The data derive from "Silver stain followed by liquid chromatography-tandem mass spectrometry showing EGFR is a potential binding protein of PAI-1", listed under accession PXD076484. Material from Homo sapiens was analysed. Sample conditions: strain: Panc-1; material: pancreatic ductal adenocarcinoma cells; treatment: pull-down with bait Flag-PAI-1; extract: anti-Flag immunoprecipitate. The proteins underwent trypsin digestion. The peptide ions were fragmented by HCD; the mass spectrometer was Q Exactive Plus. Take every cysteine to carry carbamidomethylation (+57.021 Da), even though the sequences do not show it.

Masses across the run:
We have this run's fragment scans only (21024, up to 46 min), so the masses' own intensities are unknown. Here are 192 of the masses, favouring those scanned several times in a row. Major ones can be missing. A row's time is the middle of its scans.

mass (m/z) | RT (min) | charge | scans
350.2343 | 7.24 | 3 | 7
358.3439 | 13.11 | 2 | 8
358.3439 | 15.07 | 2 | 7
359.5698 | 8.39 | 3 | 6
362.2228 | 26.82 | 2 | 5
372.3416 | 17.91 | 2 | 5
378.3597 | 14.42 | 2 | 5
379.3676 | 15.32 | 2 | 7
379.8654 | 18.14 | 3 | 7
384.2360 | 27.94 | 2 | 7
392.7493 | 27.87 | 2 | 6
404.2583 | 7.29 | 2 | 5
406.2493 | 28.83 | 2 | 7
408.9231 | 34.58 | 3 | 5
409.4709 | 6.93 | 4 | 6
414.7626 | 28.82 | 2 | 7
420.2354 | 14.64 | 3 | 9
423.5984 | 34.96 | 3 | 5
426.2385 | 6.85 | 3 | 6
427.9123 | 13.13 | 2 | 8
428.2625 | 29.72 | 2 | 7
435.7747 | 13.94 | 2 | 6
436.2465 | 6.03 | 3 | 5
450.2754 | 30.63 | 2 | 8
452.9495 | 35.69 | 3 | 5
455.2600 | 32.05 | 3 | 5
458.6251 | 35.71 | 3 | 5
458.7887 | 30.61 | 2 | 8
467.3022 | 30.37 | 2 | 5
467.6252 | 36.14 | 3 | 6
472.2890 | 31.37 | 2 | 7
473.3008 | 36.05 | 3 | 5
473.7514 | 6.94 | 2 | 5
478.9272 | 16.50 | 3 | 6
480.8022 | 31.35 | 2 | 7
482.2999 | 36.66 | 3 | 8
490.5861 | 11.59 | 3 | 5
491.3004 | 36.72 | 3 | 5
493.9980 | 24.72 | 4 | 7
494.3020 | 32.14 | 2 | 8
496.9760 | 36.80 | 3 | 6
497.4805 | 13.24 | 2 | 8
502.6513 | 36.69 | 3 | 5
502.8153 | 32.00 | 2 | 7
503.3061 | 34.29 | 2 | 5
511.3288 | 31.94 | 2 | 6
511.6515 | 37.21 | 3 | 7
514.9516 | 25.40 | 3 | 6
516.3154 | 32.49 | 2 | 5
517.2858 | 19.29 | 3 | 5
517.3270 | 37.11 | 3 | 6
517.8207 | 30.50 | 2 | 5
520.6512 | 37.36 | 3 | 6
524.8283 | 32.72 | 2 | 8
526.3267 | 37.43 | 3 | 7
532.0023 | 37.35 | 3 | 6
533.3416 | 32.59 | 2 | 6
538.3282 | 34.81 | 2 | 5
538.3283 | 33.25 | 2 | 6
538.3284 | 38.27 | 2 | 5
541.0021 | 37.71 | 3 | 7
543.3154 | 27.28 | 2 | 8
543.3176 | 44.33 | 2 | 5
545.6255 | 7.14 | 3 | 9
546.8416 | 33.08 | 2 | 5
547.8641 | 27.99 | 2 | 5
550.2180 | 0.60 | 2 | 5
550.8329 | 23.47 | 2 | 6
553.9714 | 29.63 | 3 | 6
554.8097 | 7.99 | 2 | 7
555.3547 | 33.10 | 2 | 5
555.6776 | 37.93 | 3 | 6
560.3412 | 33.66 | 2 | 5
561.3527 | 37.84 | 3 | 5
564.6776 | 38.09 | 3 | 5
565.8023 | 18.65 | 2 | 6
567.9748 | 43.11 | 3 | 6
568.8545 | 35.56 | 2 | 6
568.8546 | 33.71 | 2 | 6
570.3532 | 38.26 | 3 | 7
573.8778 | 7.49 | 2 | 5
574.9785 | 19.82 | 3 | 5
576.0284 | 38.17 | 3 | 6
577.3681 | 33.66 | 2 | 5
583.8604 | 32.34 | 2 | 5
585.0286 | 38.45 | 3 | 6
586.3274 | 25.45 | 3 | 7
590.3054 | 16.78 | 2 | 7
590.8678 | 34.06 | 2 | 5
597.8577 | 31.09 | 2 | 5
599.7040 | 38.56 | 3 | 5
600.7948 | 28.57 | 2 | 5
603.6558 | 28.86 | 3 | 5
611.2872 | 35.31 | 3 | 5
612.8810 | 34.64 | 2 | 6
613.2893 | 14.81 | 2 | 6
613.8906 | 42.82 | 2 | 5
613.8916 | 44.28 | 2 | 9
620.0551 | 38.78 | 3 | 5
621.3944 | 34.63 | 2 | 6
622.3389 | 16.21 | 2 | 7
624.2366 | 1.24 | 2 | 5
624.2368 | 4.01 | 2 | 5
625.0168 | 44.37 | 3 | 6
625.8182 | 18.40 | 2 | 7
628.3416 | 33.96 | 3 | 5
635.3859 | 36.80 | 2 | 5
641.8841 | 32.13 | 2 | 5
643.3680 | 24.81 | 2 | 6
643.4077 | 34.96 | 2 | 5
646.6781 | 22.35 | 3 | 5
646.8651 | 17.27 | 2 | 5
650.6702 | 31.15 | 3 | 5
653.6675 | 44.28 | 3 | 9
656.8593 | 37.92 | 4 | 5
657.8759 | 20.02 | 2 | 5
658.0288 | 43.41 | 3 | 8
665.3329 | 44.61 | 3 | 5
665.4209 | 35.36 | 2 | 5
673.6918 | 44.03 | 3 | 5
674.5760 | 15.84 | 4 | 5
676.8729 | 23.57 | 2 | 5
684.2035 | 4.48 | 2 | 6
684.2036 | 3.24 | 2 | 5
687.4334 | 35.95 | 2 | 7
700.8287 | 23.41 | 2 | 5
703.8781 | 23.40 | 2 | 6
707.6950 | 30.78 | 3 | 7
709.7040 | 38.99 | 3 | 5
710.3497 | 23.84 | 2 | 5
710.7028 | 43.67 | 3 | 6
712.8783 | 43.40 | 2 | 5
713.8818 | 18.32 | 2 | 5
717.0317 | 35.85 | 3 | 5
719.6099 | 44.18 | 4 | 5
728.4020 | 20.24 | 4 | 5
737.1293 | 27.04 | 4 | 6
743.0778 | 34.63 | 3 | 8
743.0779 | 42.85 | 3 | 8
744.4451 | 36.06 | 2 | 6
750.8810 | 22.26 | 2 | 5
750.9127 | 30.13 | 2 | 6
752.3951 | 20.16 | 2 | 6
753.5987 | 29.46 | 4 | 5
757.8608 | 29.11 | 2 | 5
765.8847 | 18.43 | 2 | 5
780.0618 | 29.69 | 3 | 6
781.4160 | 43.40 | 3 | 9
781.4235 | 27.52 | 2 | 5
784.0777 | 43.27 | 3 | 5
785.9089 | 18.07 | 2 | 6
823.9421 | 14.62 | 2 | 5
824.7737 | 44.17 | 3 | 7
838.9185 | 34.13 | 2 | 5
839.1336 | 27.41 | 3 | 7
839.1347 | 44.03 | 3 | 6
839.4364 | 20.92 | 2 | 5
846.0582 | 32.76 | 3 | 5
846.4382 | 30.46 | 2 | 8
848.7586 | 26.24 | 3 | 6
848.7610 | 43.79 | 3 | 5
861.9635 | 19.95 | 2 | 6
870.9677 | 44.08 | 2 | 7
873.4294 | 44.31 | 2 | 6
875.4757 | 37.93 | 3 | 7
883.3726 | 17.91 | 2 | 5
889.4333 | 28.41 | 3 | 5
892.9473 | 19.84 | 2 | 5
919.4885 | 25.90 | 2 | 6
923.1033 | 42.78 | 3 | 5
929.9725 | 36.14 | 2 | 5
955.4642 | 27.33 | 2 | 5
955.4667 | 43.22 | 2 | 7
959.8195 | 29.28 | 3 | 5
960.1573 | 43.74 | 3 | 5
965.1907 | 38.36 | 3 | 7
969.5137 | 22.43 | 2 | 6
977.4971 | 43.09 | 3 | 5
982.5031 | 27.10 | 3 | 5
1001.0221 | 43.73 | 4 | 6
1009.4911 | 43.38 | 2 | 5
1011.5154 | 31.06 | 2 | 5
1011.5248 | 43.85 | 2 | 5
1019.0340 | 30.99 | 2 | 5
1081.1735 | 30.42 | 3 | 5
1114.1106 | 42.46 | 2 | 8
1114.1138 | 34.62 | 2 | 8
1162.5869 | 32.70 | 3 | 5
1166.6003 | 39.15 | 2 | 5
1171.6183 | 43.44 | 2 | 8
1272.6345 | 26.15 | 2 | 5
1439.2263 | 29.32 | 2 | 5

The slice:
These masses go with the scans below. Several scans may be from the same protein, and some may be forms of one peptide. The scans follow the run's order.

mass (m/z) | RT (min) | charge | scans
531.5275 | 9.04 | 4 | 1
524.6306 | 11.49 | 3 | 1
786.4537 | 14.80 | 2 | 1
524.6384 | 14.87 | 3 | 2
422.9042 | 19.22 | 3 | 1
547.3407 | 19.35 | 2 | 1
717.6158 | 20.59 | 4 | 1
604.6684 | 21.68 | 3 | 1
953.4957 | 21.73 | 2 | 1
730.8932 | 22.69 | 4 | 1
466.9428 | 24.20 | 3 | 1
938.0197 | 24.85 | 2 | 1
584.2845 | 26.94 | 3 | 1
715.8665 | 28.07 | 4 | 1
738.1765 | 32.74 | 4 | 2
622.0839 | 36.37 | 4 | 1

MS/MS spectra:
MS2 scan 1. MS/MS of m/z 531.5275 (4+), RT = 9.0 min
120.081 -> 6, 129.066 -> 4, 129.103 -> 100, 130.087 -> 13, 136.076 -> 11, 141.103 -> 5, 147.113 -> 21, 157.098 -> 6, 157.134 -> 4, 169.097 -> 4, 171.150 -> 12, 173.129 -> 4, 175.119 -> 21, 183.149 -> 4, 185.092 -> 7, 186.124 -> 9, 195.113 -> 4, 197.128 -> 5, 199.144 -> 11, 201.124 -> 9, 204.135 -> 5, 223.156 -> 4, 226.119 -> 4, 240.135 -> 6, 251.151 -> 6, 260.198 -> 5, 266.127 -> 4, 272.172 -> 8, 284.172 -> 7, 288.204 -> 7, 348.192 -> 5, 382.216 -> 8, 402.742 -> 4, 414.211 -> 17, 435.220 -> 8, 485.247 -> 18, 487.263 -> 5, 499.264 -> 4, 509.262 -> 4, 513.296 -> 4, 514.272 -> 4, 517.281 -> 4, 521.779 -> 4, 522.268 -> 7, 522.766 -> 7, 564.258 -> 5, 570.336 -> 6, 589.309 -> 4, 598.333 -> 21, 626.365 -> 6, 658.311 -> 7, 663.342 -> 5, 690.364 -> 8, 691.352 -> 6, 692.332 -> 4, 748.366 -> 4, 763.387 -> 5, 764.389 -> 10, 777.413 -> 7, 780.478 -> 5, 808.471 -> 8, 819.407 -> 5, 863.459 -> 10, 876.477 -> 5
Putative peptide: RQEALPLHQETKQESGSGK
Estimated confidence: secure
Other possibilities: nothing close
Protein: Kinectin (KTN1, Q86UP2)
Peak labels: 129.103: y1-H2O, 130.087: y1-NH3, 147.113: y1, 186.124: y2-H2O, 204.135: y2, 348.192: y4, 414.211: b3, 435.220: y5, 485.247: b4, 509.262: y14+++, 564.258: y6, 570.336: a5, 598.333: b5, 658.311: y12++, 692.332: y7, 763.387: y14++, 780.478: a7, 808.471: b7

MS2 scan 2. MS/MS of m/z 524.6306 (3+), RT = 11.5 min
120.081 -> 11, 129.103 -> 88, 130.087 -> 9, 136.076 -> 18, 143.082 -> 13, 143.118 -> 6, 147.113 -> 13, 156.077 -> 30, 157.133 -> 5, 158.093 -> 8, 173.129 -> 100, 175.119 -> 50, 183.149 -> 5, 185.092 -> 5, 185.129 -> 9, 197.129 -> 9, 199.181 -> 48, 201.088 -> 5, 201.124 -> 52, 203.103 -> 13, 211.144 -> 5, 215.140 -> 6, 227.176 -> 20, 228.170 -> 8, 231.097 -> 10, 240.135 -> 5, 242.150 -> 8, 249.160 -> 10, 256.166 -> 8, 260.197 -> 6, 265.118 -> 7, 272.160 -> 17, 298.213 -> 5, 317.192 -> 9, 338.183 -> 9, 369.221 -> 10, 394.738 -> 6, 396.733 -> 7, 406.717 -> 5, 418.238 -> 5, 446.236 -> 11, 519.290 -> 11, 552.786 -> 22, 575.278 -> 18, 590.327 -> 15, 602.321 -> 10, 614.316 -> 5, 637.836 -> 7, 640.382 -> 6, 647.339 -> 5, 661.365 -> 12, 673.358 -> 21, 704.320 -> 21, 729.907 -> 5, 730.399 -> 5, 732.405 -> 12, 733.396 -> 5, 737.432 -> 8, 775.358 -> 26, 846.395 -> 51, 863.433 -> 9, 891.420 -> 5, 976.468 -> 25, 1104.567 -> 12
Putative peptide: LLAAVKEDAAATKDR
Estimated confidence: secure
Other possibilities: nothing close
Protein: Kinectin (KTN1, Q86UP2)
Peak labels: 158.093: y1-NH3, 175.119: y1, 199.181: a2, 227.176: b2, 242.150: int. AAV, 256.166: int. LAA, 298.213: b3, 418.238: y3, 519.290: y4, 552.786: y10++, 590.327: y5, 602.321: y11++, 637.836: y12++, 661.365: y6, 673.358: y13++, 729.907: y14++, 732.405: y7, 976.468: y9, 1104.567: y10

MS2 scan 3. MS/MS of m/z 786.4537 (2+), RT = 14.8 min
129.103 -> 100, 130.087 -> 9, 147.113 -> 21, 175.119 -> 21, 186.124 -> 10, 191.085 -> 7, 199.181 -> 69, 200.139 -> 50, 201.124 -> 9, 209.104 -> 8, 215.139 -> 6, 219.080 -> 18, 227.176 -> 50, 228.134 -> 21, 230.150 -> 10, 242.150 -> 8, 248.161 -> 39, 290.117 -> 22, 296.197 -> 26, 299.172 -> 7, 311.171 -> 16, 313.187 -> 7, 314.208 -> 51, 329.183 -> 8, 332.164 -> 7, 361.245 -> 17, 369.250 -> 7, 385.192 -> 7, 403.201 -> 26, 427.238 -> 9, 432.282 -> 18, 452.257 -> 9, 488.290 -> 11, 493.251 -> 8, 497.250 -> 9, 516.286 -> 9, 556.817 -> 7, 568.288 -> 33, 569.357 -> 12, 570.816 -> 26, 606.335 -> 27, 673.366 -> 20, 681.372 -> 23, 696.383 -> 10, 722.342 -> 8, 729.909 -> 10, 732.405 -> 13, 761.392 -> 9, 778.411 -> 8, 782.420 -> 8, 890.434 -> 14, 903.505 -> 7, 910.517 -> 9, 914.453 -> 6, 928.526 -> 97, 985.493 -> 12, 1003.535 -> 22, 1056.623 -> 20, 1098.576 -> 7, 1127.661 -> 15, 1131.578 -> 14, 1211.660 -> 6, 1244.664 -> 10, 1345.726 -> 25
Putative peptide: LLSMAKPVYHAITK
Estimated confidence: secure
Other possibilities: nothing close
Protein: U5 small nuclear ribonucleoprotein 200 kDa helicase (SNRNP200, O75643)
Peak labels: 129.103: y1-H2O, 130.087: y1-NH3, 147.113: y1, 191.085: int. SM-CO, 199.181: a2, 200.139: int. AK, 201.124: int. LS, 209.104: int. HA, 215.139: int. IT, 219.080: int. SM, 227.176: b2, 230.150: y2-H2O, 248.161: y2, 290.117: int. SMA, 296.197: b3-H2O, 314.208: b3, 332.164: int. LSM, 361.245: y3, 403.201: int. LSMA, 427.238: b4-H2O, 432.282: y4, 488.290: a5, 497.250: int. PVYH, 516.286: b5, 568.288: int. PVYHA, 570.816: b10++, 606.335: b11++, 673.366: y12++, 681.372: int. PVYHAI, 729.909: y13++, 732.405: y6, 910.517: y8-H2O, 928.526: y8, 1056.623: y9, 1127.661: y10, 1211.660: b11, 1345.726: y12

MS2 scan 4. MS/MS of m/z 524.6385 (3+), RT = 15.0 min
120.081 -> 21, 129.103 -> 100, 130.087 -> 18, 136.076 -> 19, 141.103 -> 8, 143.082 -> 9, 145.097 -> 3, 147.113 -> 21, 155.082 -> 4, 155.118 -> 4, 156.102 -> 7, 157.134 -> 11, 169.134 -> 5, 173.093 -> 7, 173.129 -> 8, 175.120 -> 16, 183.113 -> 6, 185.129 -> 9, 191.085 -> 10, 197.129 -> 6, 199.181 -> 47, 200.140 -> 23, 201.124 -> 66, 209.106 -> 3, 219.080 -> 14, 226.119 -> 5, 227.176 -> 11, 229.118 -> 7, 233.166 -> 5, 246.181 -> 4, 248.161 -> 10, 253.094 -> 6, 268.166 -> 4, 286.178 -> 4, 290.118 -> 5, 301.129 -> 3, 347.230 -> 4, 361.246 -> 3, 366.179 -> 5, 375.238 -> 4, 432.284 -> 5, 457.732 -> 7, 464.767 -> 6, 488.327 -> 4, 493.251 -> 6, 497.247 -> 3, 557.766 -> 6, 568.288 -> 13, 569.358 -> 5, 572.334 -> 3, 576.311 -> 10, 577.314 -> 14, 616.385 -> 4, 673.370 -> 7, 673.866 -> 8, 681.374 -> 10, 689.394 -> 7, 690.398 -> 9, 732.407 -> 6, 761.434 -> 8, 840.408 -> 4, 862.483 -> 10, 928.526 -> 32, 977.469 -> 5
The same neutral mass as scan 3, in a different charge state and at about the same time. Shared peaks include scan 3's b2, y1, y2, y3, y4, y6, y8 and y12++.
Putative peptide: LLSMAKPVYHAITK
Estimated confidence: secure
Other possibilities: nothing close
Protein: U5 small nuclear ribonucleoprotein 200 kDa helicase (SNRNP200, O75643)
Peak labels: 129.103: y1-H2O, 130.087: y1-NH3, 136.076: immonium Y, 147.113: y1, 199.181: a2, 227.176: b2, 248.161: y2, 268.166: int. AIT-H2O, 286.178: int. AIT, 290.118: int. SMA, 361.246: y3, 432.284: y4, 464.767: y8++, 568.288: int. PVYHA, 673.370: y12++, 673.866: y12++ M+1, 681.374: int. PVYHAI, 732.407: y6, 928.526: y8

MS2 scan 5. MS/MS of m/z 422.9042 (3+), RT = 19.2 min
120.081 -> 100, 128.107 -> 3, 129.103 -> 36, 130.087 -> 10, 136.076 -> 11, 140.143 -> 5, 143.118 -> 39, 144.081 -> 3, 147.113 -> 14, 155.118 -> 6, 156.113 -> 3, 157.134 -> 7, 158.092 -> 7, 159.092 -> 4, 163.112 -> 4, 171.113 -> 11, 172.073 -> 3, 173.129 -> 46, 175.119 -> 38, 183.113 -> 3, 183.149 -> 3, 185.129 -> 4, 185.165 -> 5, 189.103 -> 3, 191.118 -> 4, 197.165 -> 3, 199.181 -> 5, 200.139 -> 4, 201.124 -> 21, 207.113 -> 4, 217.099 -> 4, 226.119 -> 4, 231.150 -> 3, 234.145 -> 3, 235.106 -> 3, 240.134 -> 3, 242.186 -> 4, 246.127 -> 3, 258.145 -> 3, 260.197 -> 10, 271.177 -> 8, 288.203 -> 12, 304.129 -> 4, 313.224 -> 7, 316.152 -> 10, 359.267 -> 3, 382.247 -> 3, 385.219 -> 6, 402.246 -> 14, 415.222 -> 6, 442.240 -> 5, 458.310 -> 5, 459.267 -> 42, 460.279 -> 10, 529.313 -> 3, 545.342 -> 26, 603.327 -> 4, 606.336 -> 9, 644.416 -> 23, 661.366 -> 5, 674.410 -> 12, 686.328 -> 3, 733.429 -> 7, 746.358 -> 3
Putative peptide: KLAFSNFGNLR
Estimated confidence: secure
Other possibilities: nothing close
Protein: Liprin-beta-1 (PPFIBP1, Q86W92)
Peak labels: 120.081: immonium F, 158.092: y1-NH3, 175.119: y1, 242.186: b2, 271.177: y2-NH3, 288.203: y2, 313.224: b3, 385.219: y3-NH3, 402.246: y3, 442.240: y4-NH3, 459.267: y4, 529.313: b5-H2O, 606.336: y5, 661.366: b6

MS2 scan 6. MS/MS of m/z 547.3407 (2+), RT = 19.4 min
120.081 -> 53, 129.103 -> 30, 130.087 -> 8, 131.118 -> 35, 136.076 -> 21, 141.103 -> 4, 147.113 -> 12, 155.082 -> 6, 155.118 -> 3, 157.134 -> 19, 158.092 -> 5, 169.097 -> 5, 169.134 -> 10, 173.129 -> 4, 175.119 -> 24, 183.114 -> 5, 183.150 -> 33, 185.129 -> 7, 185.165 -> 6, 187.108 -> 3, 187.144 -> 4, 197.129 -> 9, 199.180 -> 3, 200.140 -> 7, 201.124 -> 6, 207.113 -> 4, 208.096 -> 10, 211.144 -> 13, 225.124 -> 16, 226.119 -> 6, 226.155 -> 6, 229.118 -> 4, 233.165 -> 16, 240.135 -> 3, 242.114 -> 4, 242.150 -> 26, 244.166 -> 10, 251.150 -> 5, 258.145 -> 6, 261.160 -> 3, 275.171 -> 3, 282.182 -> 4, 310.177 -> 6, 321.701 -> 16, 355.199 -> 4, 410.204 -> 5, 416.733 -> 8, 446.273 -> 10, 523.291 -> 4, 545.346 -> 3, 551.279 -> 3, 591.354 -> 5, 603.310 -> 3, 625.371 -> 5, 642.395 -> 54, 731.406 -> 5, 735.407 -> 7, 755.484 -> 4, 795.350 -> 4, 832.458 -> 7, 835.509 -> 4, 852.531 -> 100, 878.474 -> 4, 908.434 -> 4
Putative peptide: LQPLPVSALR
Estimated confidence: secure
Other possibilities: nothing close
Protein: U5 small nuclear ribonucleoprotein 200 kDa helicase (SNRNP200, O75643)
Peak labels: 158.092: y1-NH3, 175.119: y1, 225.124: b2-NH3, 240.135: int. VSA-H2O, 242.150: b2, 258.145: int. VSA, 321.701: y6++, 355.199: int. PVSA, 446.273: y4, 545.346: y5, 625.371: y6-NH3, 642.395: y6, 755.484: y7, 835.509: y8-NH3, 852.531: y8

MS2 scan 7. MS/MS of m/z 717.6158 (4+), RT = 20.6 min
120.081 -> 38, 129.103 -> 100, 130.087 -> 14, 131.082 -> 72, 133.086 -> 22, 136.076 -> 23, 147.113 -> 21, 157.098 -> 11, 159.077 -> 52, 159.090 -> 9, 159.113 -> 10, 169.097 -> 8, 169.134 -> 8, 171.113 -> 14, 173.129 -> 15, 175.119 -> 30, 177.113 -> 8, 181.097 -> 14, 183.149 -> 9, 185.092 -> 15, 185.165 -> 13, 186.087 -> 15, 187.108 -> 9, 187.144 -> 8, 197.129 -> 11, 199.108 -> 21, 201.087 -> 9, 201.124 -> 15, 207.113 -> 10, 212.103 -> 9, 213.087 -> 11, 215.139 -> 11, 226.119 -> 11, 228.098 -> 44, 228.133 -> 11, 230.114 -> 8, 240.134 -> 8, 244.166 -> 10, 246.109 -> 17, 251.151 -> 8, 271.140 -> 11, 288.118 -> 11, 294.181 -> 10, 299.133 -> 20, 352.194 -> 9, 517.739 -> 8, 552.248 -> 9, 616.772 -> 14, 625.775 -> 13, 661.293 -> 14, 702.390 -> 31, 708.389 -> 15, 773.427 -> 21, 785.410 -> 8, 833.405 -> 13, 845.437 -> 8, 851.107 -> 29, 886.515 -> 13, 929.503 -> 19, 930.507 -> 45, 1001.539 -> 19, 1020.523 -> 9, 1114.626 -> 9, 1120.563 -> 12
Putative peptide: SASAPTLAETEKETAEHLDLAGASSRPK
Estimated confidence: probable
Other possibilities: nothing close
Protein: a variant or close relative of Liprin-beta-1 (PPFIBP1, Q86W92)
Peak labels: 129.103: y1-H2O, 130.087: y1-NH3, 131.082: a2, 147.113: y1, 159.077: b2, 212.103: int. ASA-H2O, 228.098: b3-H2O, 230.114: int. ASA, 244.166: y2, 246.109: b3, 299.133: b4-H2O, 702.390: y7, 773.427: y8, 851.107: y24+++, 886.515: y9, 1001.539: y10, 1020.523: y19++, 1114.626: y11, 1120.563: y21++

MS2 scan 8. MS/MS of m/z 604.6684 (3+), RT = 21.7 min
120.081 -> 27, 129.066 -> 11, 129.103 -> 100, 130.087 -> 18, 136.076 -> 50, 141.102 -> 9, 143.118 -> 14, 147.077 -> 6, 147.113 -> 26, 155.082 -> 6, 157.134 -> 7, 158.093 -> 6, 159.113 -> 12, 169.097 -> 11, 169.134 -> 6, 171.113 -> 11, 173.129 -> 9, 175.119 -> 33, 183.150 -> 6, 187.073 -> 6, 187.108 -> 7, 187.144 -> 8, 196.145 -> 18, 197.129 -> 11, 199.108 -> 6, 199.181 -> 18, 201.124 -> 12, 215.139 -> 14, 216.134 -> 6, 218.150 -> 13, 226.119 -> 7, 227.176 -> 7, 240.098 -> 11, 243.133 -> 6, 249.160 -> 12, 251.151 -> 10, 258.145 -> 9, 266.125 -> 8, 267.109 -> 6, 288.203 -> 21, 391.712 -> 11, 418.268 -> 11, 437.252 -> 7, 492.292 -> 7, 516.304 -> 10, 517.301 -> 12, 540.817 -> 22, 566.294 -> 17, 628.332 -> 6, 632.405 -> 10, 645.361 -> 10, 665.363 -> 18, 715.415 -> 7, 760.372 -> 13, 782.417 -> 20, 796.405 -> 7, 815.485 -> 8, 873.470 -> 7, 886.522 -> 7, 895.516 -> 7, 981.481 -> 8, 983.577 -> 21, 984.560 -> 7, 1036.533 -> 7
Putative peptide: SSKGELTTLIHQLQEK
Estimated confidence: probable
Other possibilities: nothing close
Protein: Kinectin (KTN1, Q86UP2)
Peak labels: 129.103: y1-H2O, 130.087: y1-NH3, 147.077: a2, 147.113: y1, 258.145: y2-H2O, 391.712: y6++, 517.301: y4, 628.332: y5-NH3, 645.361: y5, 782.417: y6, 895.516: y7

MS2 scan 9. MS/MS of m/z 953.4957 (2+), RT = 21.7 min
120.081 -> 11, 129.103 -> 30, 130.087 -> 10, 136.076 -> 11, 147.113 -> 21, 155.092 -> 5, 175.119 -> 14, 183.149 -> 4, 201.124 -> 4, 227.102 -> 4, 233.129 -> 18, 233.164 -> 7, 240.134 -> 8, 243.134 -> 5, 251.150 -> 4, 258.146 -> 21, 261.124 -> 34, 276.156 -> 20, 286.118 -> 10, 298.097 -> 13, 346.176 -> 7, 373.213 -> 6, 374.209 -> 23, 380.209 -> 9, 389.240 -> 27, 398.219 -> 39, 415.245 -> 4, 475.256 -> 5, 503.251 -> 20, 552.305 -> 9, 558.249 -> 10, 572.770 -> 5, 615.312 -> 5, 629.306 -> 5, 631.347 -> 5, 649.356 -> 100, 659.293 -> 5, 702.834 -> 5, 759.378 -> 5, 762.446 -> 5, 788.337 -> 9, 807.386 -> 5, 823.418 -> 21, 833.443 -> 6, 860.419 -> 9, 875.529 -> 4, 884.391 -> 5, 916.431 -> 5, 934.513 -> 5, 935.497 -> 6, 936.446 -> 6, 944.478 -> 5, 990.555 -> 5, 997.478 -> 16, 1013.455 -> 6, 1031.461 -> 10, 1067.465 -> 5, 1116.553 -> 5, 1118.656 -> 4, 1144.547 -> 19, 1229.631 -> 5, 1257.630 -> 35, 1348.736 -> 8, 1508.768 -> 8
Putative peptide: FLHCTEKDLIPYLEK
Estimated confidence: secure
Other possibilities: nothing close
Protein: U5 small nuclear ribonucleoprotein 200 kDa helicase (SNRNP200, O75643)
Peak labels: 120.081: immonium F, 129.103: y1-H2O, 130.087: y1-NH3, 136.076: immonium Y, 147.113: y1, 233.129: int. PY-CO, 233.164: a2, 243.134: int. LE, 251.150: int. LH, 258.146: y2-H2O, 261.124: int. PY, 276.156: y2, 298.097: int. HC, 374.209: int. IPY, 380.209: b3-H2O, 389.240: y3, 398.219: b3, 503.251: int. PYLE, 552.305: y4, 558.249: b4, 631.347: y5-H2O, 649.356: y5, 659.293: b5, 759.378: b12++, 762.446: y6, 788.337: b6, 823.418: y13++, 875.529: y7, 916.431: b7, 990.555: y8, 1013.455: b8-H2O, 1031.461: b8, 1116.553: a9, 1118.656: y9, 1144.547: b9, 1229.631: a10, 1257.630: b10, 1348.736: y11, 1508.768: y12

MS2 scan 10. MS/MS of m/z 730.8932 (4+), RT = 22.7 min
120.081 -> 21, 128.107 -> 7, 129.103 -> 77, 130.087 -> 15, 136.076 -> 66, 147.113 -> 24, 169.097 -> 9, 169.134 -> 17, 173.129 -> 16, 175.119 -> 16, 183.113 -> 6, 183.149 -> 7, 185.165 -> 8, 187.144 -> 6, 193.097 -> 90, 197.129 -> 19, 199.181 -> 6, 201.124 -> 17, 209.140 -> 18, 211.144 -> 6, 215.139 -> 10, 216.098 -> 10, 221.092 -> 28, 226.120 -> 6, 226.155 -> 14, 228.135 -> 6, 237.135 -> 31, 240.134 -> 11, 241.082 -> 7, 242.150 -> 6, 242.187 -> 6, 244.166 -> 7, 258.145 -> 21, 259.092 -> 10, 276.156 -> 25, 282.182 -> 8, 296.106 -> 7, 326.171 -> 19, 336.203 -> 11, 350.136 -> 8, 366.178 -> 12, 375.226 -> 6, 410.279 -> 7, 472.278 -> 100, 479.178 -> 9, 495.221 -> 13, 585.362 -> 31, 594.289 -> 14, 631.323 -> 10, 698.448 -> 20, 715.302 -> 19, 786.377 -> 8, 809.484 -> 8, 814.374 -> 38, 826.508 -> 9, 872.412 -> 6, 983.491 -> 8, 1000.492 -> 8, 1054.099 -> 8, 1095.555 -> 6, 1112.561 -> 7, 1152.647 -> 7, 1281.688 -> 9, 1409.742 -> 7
Putative peptide: GYEEVHVPALKPKPFGSEEQLLPVEK
Estimated confidence: secure
Other possibilities: nothing close
Protein: U5 small nuclear ribonucleoprotein 200 kDa helicase (SNRNP200, O75643)
Peak labels: 120.081: immonium F, 129.103: y1-H2O, 130.087: y1-NH3, 136.076: immonium Y, 147.113: y1, 169.097: int. PA, 169.134: int. VP-CO, 183.149: int. LP-CO, 193.097: a2, 197.129: int. VP, 209.140: int. VH-CO, 211.144: int. LP, 221.092: b2, 226.155: int. KP, 237.135: int. VH, 241.082: int. EE-H2O, 242.150: int. QL, 242.187: int. LK, 258.145: y2-H2O, 259.092: int. EE, 276.156: y2, 282.182: int. PAL, 326.171: int. PVE, 336.203: int. VHV, 350.136: b3, 366.178: int. EVH, 375.226: y3, 410.279: int. PALK, 472.278: y4, 479.178: b4, 495.221: int. EEVH, 585.362: y5, 698.448: y6, 715.302: b6, 786.377: a7, 809.484: y7-NH3, 814.374: b7, 826.508: y7, 1054.099: y19++, 1095.555: b10

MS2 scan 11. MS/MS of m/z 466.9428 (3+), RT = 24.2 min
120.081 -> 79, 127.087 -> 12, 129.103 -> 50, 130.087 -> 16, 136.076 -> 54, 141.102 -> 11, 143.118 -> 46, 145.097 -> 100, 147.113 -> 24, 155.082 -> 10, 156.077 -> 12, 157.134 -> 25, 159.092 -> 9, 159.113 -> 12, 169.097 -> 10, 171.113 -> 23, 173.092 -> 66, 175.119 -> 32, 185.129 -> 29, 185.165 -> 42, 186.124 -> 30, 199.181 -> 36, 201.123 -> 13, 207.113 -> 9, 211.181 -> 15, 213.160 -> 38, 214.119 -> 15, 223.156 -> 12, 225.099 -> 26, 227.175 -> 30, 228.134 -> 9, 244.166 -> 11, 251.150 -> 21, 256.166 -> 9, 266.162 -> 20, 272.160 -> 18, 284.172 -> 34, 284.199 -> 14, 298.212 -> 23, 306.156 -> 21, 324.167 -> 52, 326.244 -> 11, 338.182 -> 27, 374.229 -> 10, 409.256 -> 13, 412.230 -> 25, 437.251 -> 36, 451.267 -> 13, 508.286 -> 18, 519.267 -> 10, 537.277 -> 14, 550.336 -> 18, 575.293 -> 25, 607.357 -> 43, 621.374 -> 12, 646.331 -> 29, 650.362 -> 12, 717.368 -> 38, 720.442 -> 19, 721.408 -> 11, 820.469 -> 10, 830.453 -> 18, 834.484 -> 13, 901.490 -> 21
Putative peptide: TAVLLALAAYGAHK
Estimated confidence: secure
Other possibilities: nothing close
Protein: ATP-binding cassette sub-family D member 1 (ABCD1, P33897)
Peak labels: 129.103: y1-H2O, 130.087: y1-NH3, 136.076: immonium Y, 145.097: a2, 147.113: y1, 155.082: b2-H2O, 173.092: b2, 244.166: a3, 256.166: int. ALA, 266.162: y2-H2O, 272.160: b3, 284.172: y2, 284.199: int. AVL, 298.212: int. LLA, 326.244: int. VLL, 338.182: y3-NH3, 412.230: y4, 575.293: y5, 646.331: y6, 717.368: y7, 830.453: y8, 901.490: y9

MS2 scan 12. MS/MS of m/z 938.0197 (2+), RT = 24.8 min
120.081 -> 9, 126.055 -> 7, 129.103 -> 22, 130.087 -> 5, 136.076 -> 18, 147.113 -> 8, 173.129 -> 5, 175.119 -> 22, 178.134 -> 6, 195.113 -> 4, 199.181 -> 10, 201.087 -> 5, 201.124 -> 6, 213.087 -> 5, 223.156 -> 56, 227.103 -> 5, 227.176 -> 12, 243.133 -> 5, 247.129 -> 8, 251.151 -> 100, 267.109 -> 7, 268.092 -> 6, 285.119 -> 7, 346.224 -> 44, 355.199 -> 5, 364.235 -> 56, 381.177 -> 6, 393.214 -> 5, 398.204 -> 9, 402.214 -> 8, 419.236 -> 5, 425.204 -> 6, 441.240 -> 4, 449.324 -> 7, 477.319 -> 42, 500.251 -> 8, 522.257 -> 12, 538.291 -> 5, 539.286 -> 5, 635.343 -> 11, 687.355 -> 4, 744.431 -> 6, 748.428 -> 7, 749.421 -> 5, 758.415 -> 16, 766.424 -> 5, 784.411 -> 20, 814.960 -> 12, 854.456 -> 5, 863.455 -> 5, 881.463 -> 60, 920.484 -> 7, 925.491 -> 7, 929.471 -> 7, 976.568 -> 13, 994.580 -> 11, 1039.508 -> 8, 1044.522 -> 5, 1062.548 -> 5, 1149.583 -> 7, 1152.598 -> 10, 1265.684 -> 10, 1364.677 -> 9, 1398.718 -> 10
Putative peptide: HLILPEKYPPPTELLD
Estimated confidence: secure
Other possibilities: nothing close
Protein: U5 small nuclear ribonucleoprotein 200 kDa helicase (SNRNP200, O75643)
Peak labels: 136.076: immonium Y, 195.113: int. PP, 199.181: int. LI-CO, 223.156: a2, 227.103: int. PE, 227.176: int. LI, 243.133: int. EL, 247.129: y2, 251.151: b2, 346.224: b3-H2O, 355.199: int. PEK, 364.235: b3, 393.214: int. PPPT, 425.204: int. PPTE, 449.324: a4, 477.319: b4, 522.257: int. PPPTE, 538.291: int. PPTEL, 635.343: int. PPPTEL, 687.355: y6, 758.415: b13++, 784.411: y7, 814.960: b14++, 863.455: y8-H2O, 881.463: y8, 976.568: b8-H2O, 994.580: b8, 1044.522: y9, 1398.718: y12

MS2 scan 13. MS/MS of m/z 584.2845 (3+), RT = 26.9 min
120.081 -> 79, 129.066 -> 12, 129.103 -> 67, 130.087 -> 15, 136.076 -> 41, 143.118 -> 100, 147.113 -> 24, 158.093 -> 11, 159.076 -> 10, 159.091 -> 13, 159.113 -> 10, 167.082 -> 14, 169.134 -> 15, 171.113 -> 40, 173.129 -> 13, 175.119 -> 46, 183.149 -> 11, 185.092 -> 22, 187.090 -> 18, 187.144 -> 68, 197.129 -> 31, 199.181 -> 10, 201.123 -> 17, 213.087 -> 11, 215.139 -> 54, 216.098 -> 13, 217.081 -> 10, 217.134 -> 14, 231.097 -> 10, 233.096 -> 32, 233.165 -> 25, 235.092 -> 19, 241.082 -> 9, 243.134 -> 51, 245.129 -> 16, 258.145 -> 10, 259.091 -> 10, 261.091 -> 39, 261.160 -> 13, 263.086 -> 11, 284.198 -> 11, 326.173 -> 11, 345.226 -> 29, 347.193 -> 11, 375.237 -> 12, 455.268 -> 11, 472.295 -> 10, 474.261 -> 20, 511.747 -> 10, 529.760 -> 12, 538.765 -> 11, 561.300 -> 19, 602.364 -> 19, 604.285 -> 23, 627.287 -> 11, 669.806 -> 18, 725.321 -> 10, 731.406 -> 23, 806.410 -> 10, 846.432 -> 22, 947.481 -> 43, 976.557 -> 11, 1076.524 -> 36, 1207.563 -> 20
Putative peptide: GLLEMMETDEKEGLR
Estimated confidence: secure
Other possibilities: nothing close
Protein: Liprin-beta-1 (PPFIBP1, Q86W92)
Peak labels: 143.118: a2, 158.093: y1-NH3, 171.113: b2, 175.119: y1, 284.198: b3, 345.226: y3, 529.760: y9-H2O++, 538.765: y9++, 602.364: y5, 604.285: y10++, 669.806: y11++, 725.321: y12-H2O++, 731.406: y6, 846.432: y7, 947.481: y8, 1076.524: y9, 1207.563: y10

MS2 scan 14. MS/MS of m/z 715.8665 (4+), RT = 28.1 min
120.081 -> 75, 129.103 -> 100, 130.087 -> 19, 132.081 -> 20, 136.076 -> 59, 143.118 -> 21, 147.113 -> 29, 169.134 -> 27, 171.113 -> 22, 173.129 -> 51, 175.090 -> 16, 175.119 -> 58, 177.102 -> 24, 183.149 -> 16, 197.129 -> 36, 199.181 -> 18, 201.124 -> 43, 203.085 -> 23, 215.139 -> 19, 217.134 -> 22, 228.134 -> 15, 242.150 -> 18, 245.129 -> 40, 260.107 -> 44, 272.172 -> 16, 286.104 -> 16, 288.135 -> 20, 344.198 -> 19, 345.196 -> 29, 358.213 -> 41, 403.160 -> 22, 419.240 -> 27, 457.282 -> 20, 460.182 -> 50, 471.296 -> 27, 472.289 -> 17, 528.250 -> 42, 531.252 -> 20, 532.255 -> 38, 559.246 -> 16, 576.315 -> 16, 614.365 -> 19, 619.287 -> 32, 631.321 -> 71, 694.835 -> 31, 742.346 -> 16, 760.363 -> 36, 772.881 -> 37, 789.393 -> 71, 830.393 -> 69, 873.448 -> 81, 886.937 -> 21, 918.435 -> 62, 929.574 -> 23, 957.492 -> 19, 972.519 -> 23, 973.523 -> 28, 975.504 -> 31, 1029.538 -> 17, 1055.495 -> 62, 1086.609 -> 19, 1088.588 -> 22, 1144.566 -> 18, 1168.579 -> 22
Putative peptide: LSDSTLKETLLN[Deamidated]GVGYLHEGLSPMER
Estimated confidence: secure
Other possibilities: nothing close
Protein: U5 small nuclear ribonucleoprotein 200 kDa helicase (SNRNP200, O75643)
Peak labels: 136.076: immonium Y, 173.129: a2, 175.119: y1, 201.124: b2, 528.250: y9++, 532.255: y4, 619.287: y5, 694.835: y12++, 772.881: y14++, 789.393: y7, 830.393: y15++, 886.937: y16++, 918.435: y8, 957.492: b9-H2O, 975.504: b9, 1055.495: y9, 1088.588: b10, 1168.579: y10

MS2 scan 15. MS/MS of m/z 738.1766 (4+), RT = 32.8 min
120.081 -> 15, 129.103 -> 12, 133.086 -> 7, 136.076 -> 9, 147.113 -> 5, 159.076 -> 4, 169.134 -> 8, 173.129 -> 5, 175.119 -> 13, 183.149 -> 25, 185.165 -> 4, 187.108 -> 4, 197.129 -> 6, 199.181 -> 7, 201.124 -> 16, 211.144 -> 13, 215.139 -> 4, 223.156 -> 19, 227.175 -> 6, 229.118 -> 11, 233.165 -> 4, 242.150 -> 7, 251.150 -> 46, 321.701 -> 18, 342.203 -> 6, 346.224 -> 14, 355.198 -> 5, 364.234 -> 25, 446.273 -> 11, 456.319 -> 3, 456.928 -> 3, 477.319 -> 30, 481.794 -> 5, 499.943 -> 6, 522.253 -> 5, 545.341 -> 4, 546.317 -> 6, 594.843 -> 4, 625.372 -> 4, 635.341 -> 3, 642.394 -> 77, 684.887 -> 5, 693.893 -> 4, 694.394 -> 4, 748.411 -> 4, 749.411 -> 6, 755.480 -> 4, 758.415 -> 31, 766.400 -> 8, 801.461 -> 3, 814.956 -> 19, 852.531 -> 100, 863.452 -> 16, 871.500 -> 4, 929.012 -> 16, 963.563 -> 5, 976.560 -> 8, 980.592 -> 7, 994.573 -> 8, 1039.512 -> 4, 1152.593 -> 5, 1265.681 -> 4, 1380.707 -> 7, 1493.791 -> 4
Compared with scan 12, the neutral mass is about 1074.65 Da heavier. Shared peaks include that scan's b2, b3, b4, b8, b13++ and b14++.
Putative peptide: HLILPEKYPPPTELLDLQPLPVSALR
Estimated confidence: secure
Other possibilities: nothing close
Protein: U5 small nuclear ribonucleoprotein 200 kDa helicase (SNRNP200, O75643)
Peak labels: 136.076: immonium Y, 159.076: int. SA, 169.134: int. PV-CO, 175.119: y1, 183.149: int. LP-CO, 187.108: int. VS, 197.129: int. PV, 199.181: int. LI-CO, 201.124: int. LD-CO, 211.144: int. LP, 223.156: a2, 227.175: int. LI, 229.118: int. LD, 242.150: int. LQ, 251.150: b2, 321.701: y6++, 342.203: int. LLD, 346.224: b3-H2O, 355.198: int. PEK, 364.234: b3, 446.273: y4, 477.319: b4, 481.794: y9-H2O++, 522.253: int. PPPTE, 545.341: y5, 546.317: b9++, 594.843: b10++, 625.372: y6-NH3, 635.341: int. PPPTEL, 642.394: y6, 684.887: b12-H2O++, 693.893: b12++, 694.394: b12++ M+1, 749.411: b13-H2O++, 755.480: y7, 758.415: b13++, 814.956: b14++, 852.531: y8, 871.500: b15++, 929.012: b16++, 963.563: y9-NH3, 976.560: b8-H2O, 980.592: y9, 994.573: b8

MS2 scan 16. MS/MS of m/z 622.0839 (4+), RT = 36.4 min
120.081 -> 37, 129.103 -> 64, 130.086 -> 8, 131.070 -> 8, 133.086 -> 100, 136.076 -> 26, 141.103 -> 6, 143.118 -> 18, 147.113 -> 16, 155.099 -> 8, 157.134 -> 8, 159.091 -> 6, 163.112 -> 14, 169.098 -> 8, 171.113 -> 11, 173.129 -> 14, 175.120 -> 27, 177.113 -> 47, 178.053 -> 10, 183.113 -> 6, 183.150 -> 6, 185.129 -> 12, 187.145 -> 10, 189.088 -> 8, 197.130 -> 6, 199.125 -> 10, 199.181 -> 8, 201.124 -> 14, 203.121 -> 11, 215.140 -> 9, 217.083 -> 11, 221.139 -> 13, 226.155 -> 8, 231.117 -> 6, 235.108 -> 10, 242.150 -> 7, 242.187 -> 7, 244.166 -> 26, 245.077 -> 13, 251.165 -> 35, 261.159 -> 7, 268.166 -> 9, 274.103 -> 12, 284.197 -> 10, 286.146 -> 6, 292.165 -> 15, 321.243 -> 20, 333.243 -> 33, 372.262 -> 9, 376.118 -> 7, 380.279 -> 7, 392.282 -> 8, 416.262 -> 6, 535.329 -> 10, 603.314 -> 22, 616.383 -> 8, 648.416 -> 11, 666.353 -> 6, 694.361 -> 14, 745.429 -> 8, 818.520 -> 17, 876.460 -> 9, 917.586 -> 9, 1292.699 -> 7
Putative peptide: MKGYTLLSEGIDEMVGIIYKPK
Estimated confidence: probable
Other possibilities: nothing close
Protein: U5 small nuclear ribonucleoprotein 200 kDa helicase (SNRNP200, O75643)
Peak labels: 129.103: y1-H2O, 130.086: y1-NH3, 136.076: immonium Y, 147.113: y1, 226.155: y2-H2O, 244.166: y2, 268.166: y4++, 372.262: y3, 535.329: y4, 648.416: y5, 694.361: b6, 818.520: y7, 876.460: b8-H2O, 917.586: y8, 1292.699: y11

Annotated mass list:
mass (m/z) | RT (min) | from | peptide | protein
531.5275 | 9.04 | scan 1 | RQEALPLHQETKQESGSGK | KTN1
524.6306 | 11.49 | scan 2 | LLAAVKEDAAATKDR | KTN1
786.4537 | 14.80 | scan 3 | LLSMAKPVYHAITK | SNRNP200
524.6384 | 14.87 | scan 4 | LLSMAKPVYHAITK | SNRNP200
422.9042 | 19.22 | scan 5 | KLAFSNFGNLR | PPFIBP1
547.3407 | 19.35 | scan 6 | LQPLPVSALR | SNRNP200
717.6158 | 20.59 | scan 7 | SASAPTLAETEKETAEHLDLAGASSRPK | a variant or close relative of PPFIBP1
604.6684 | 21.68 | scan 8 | SSKGELTTLIHQLQEK | KTN1
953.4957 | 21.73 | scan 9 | FLHCTEKDLIPYLEK | SNRNP200
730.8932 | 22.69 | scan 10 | GYEEVHVPALKPKPFGSEEQLLPVEK | SNRNP200
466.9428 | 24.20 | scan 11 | TAVLLALAAYGAHK | ABCD1
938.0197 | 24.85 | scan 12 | HLILPEKYPPPTELLD | SNRNP200
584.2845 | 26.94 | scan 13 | GLLEMMETDEKEGLR | PPFIBP1
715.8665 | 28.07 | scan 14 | LSDSTLKETLLN[Deamidated]GVGYLHEGLSPMER | SNRNP200
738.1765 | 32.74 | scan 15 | HLILPEKYPPPTELLDLQPLPVSALR | SNRNP200
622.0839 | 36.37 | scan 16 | MKGYTLLSEGIDEMVGIIYKPK | SNRNP200

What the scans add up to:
- Scans 1, 2 and 8: 3 peptides of Kinectin (KTN1, Q86UP2). These scans cover residues 190-208, 322-337 and 340-354 of its 1357 residues.
- Scans 3, 4, 6, 9, 10, 12, 14, 15 and 16: 8 peptides of U5 small nuclear ribonucleoprotein 200 kDa helicase (SNRNP200, O75643). These scans cover residues 84-105, 441-466, 1288-1313, 1539-1552 and 1589-1629 of its 2136 residues.
- Scans 5, 7 and 13: 3 peptides of Liprin-beta-1 (PPFIBP1, Q86W92) or of its close relatives.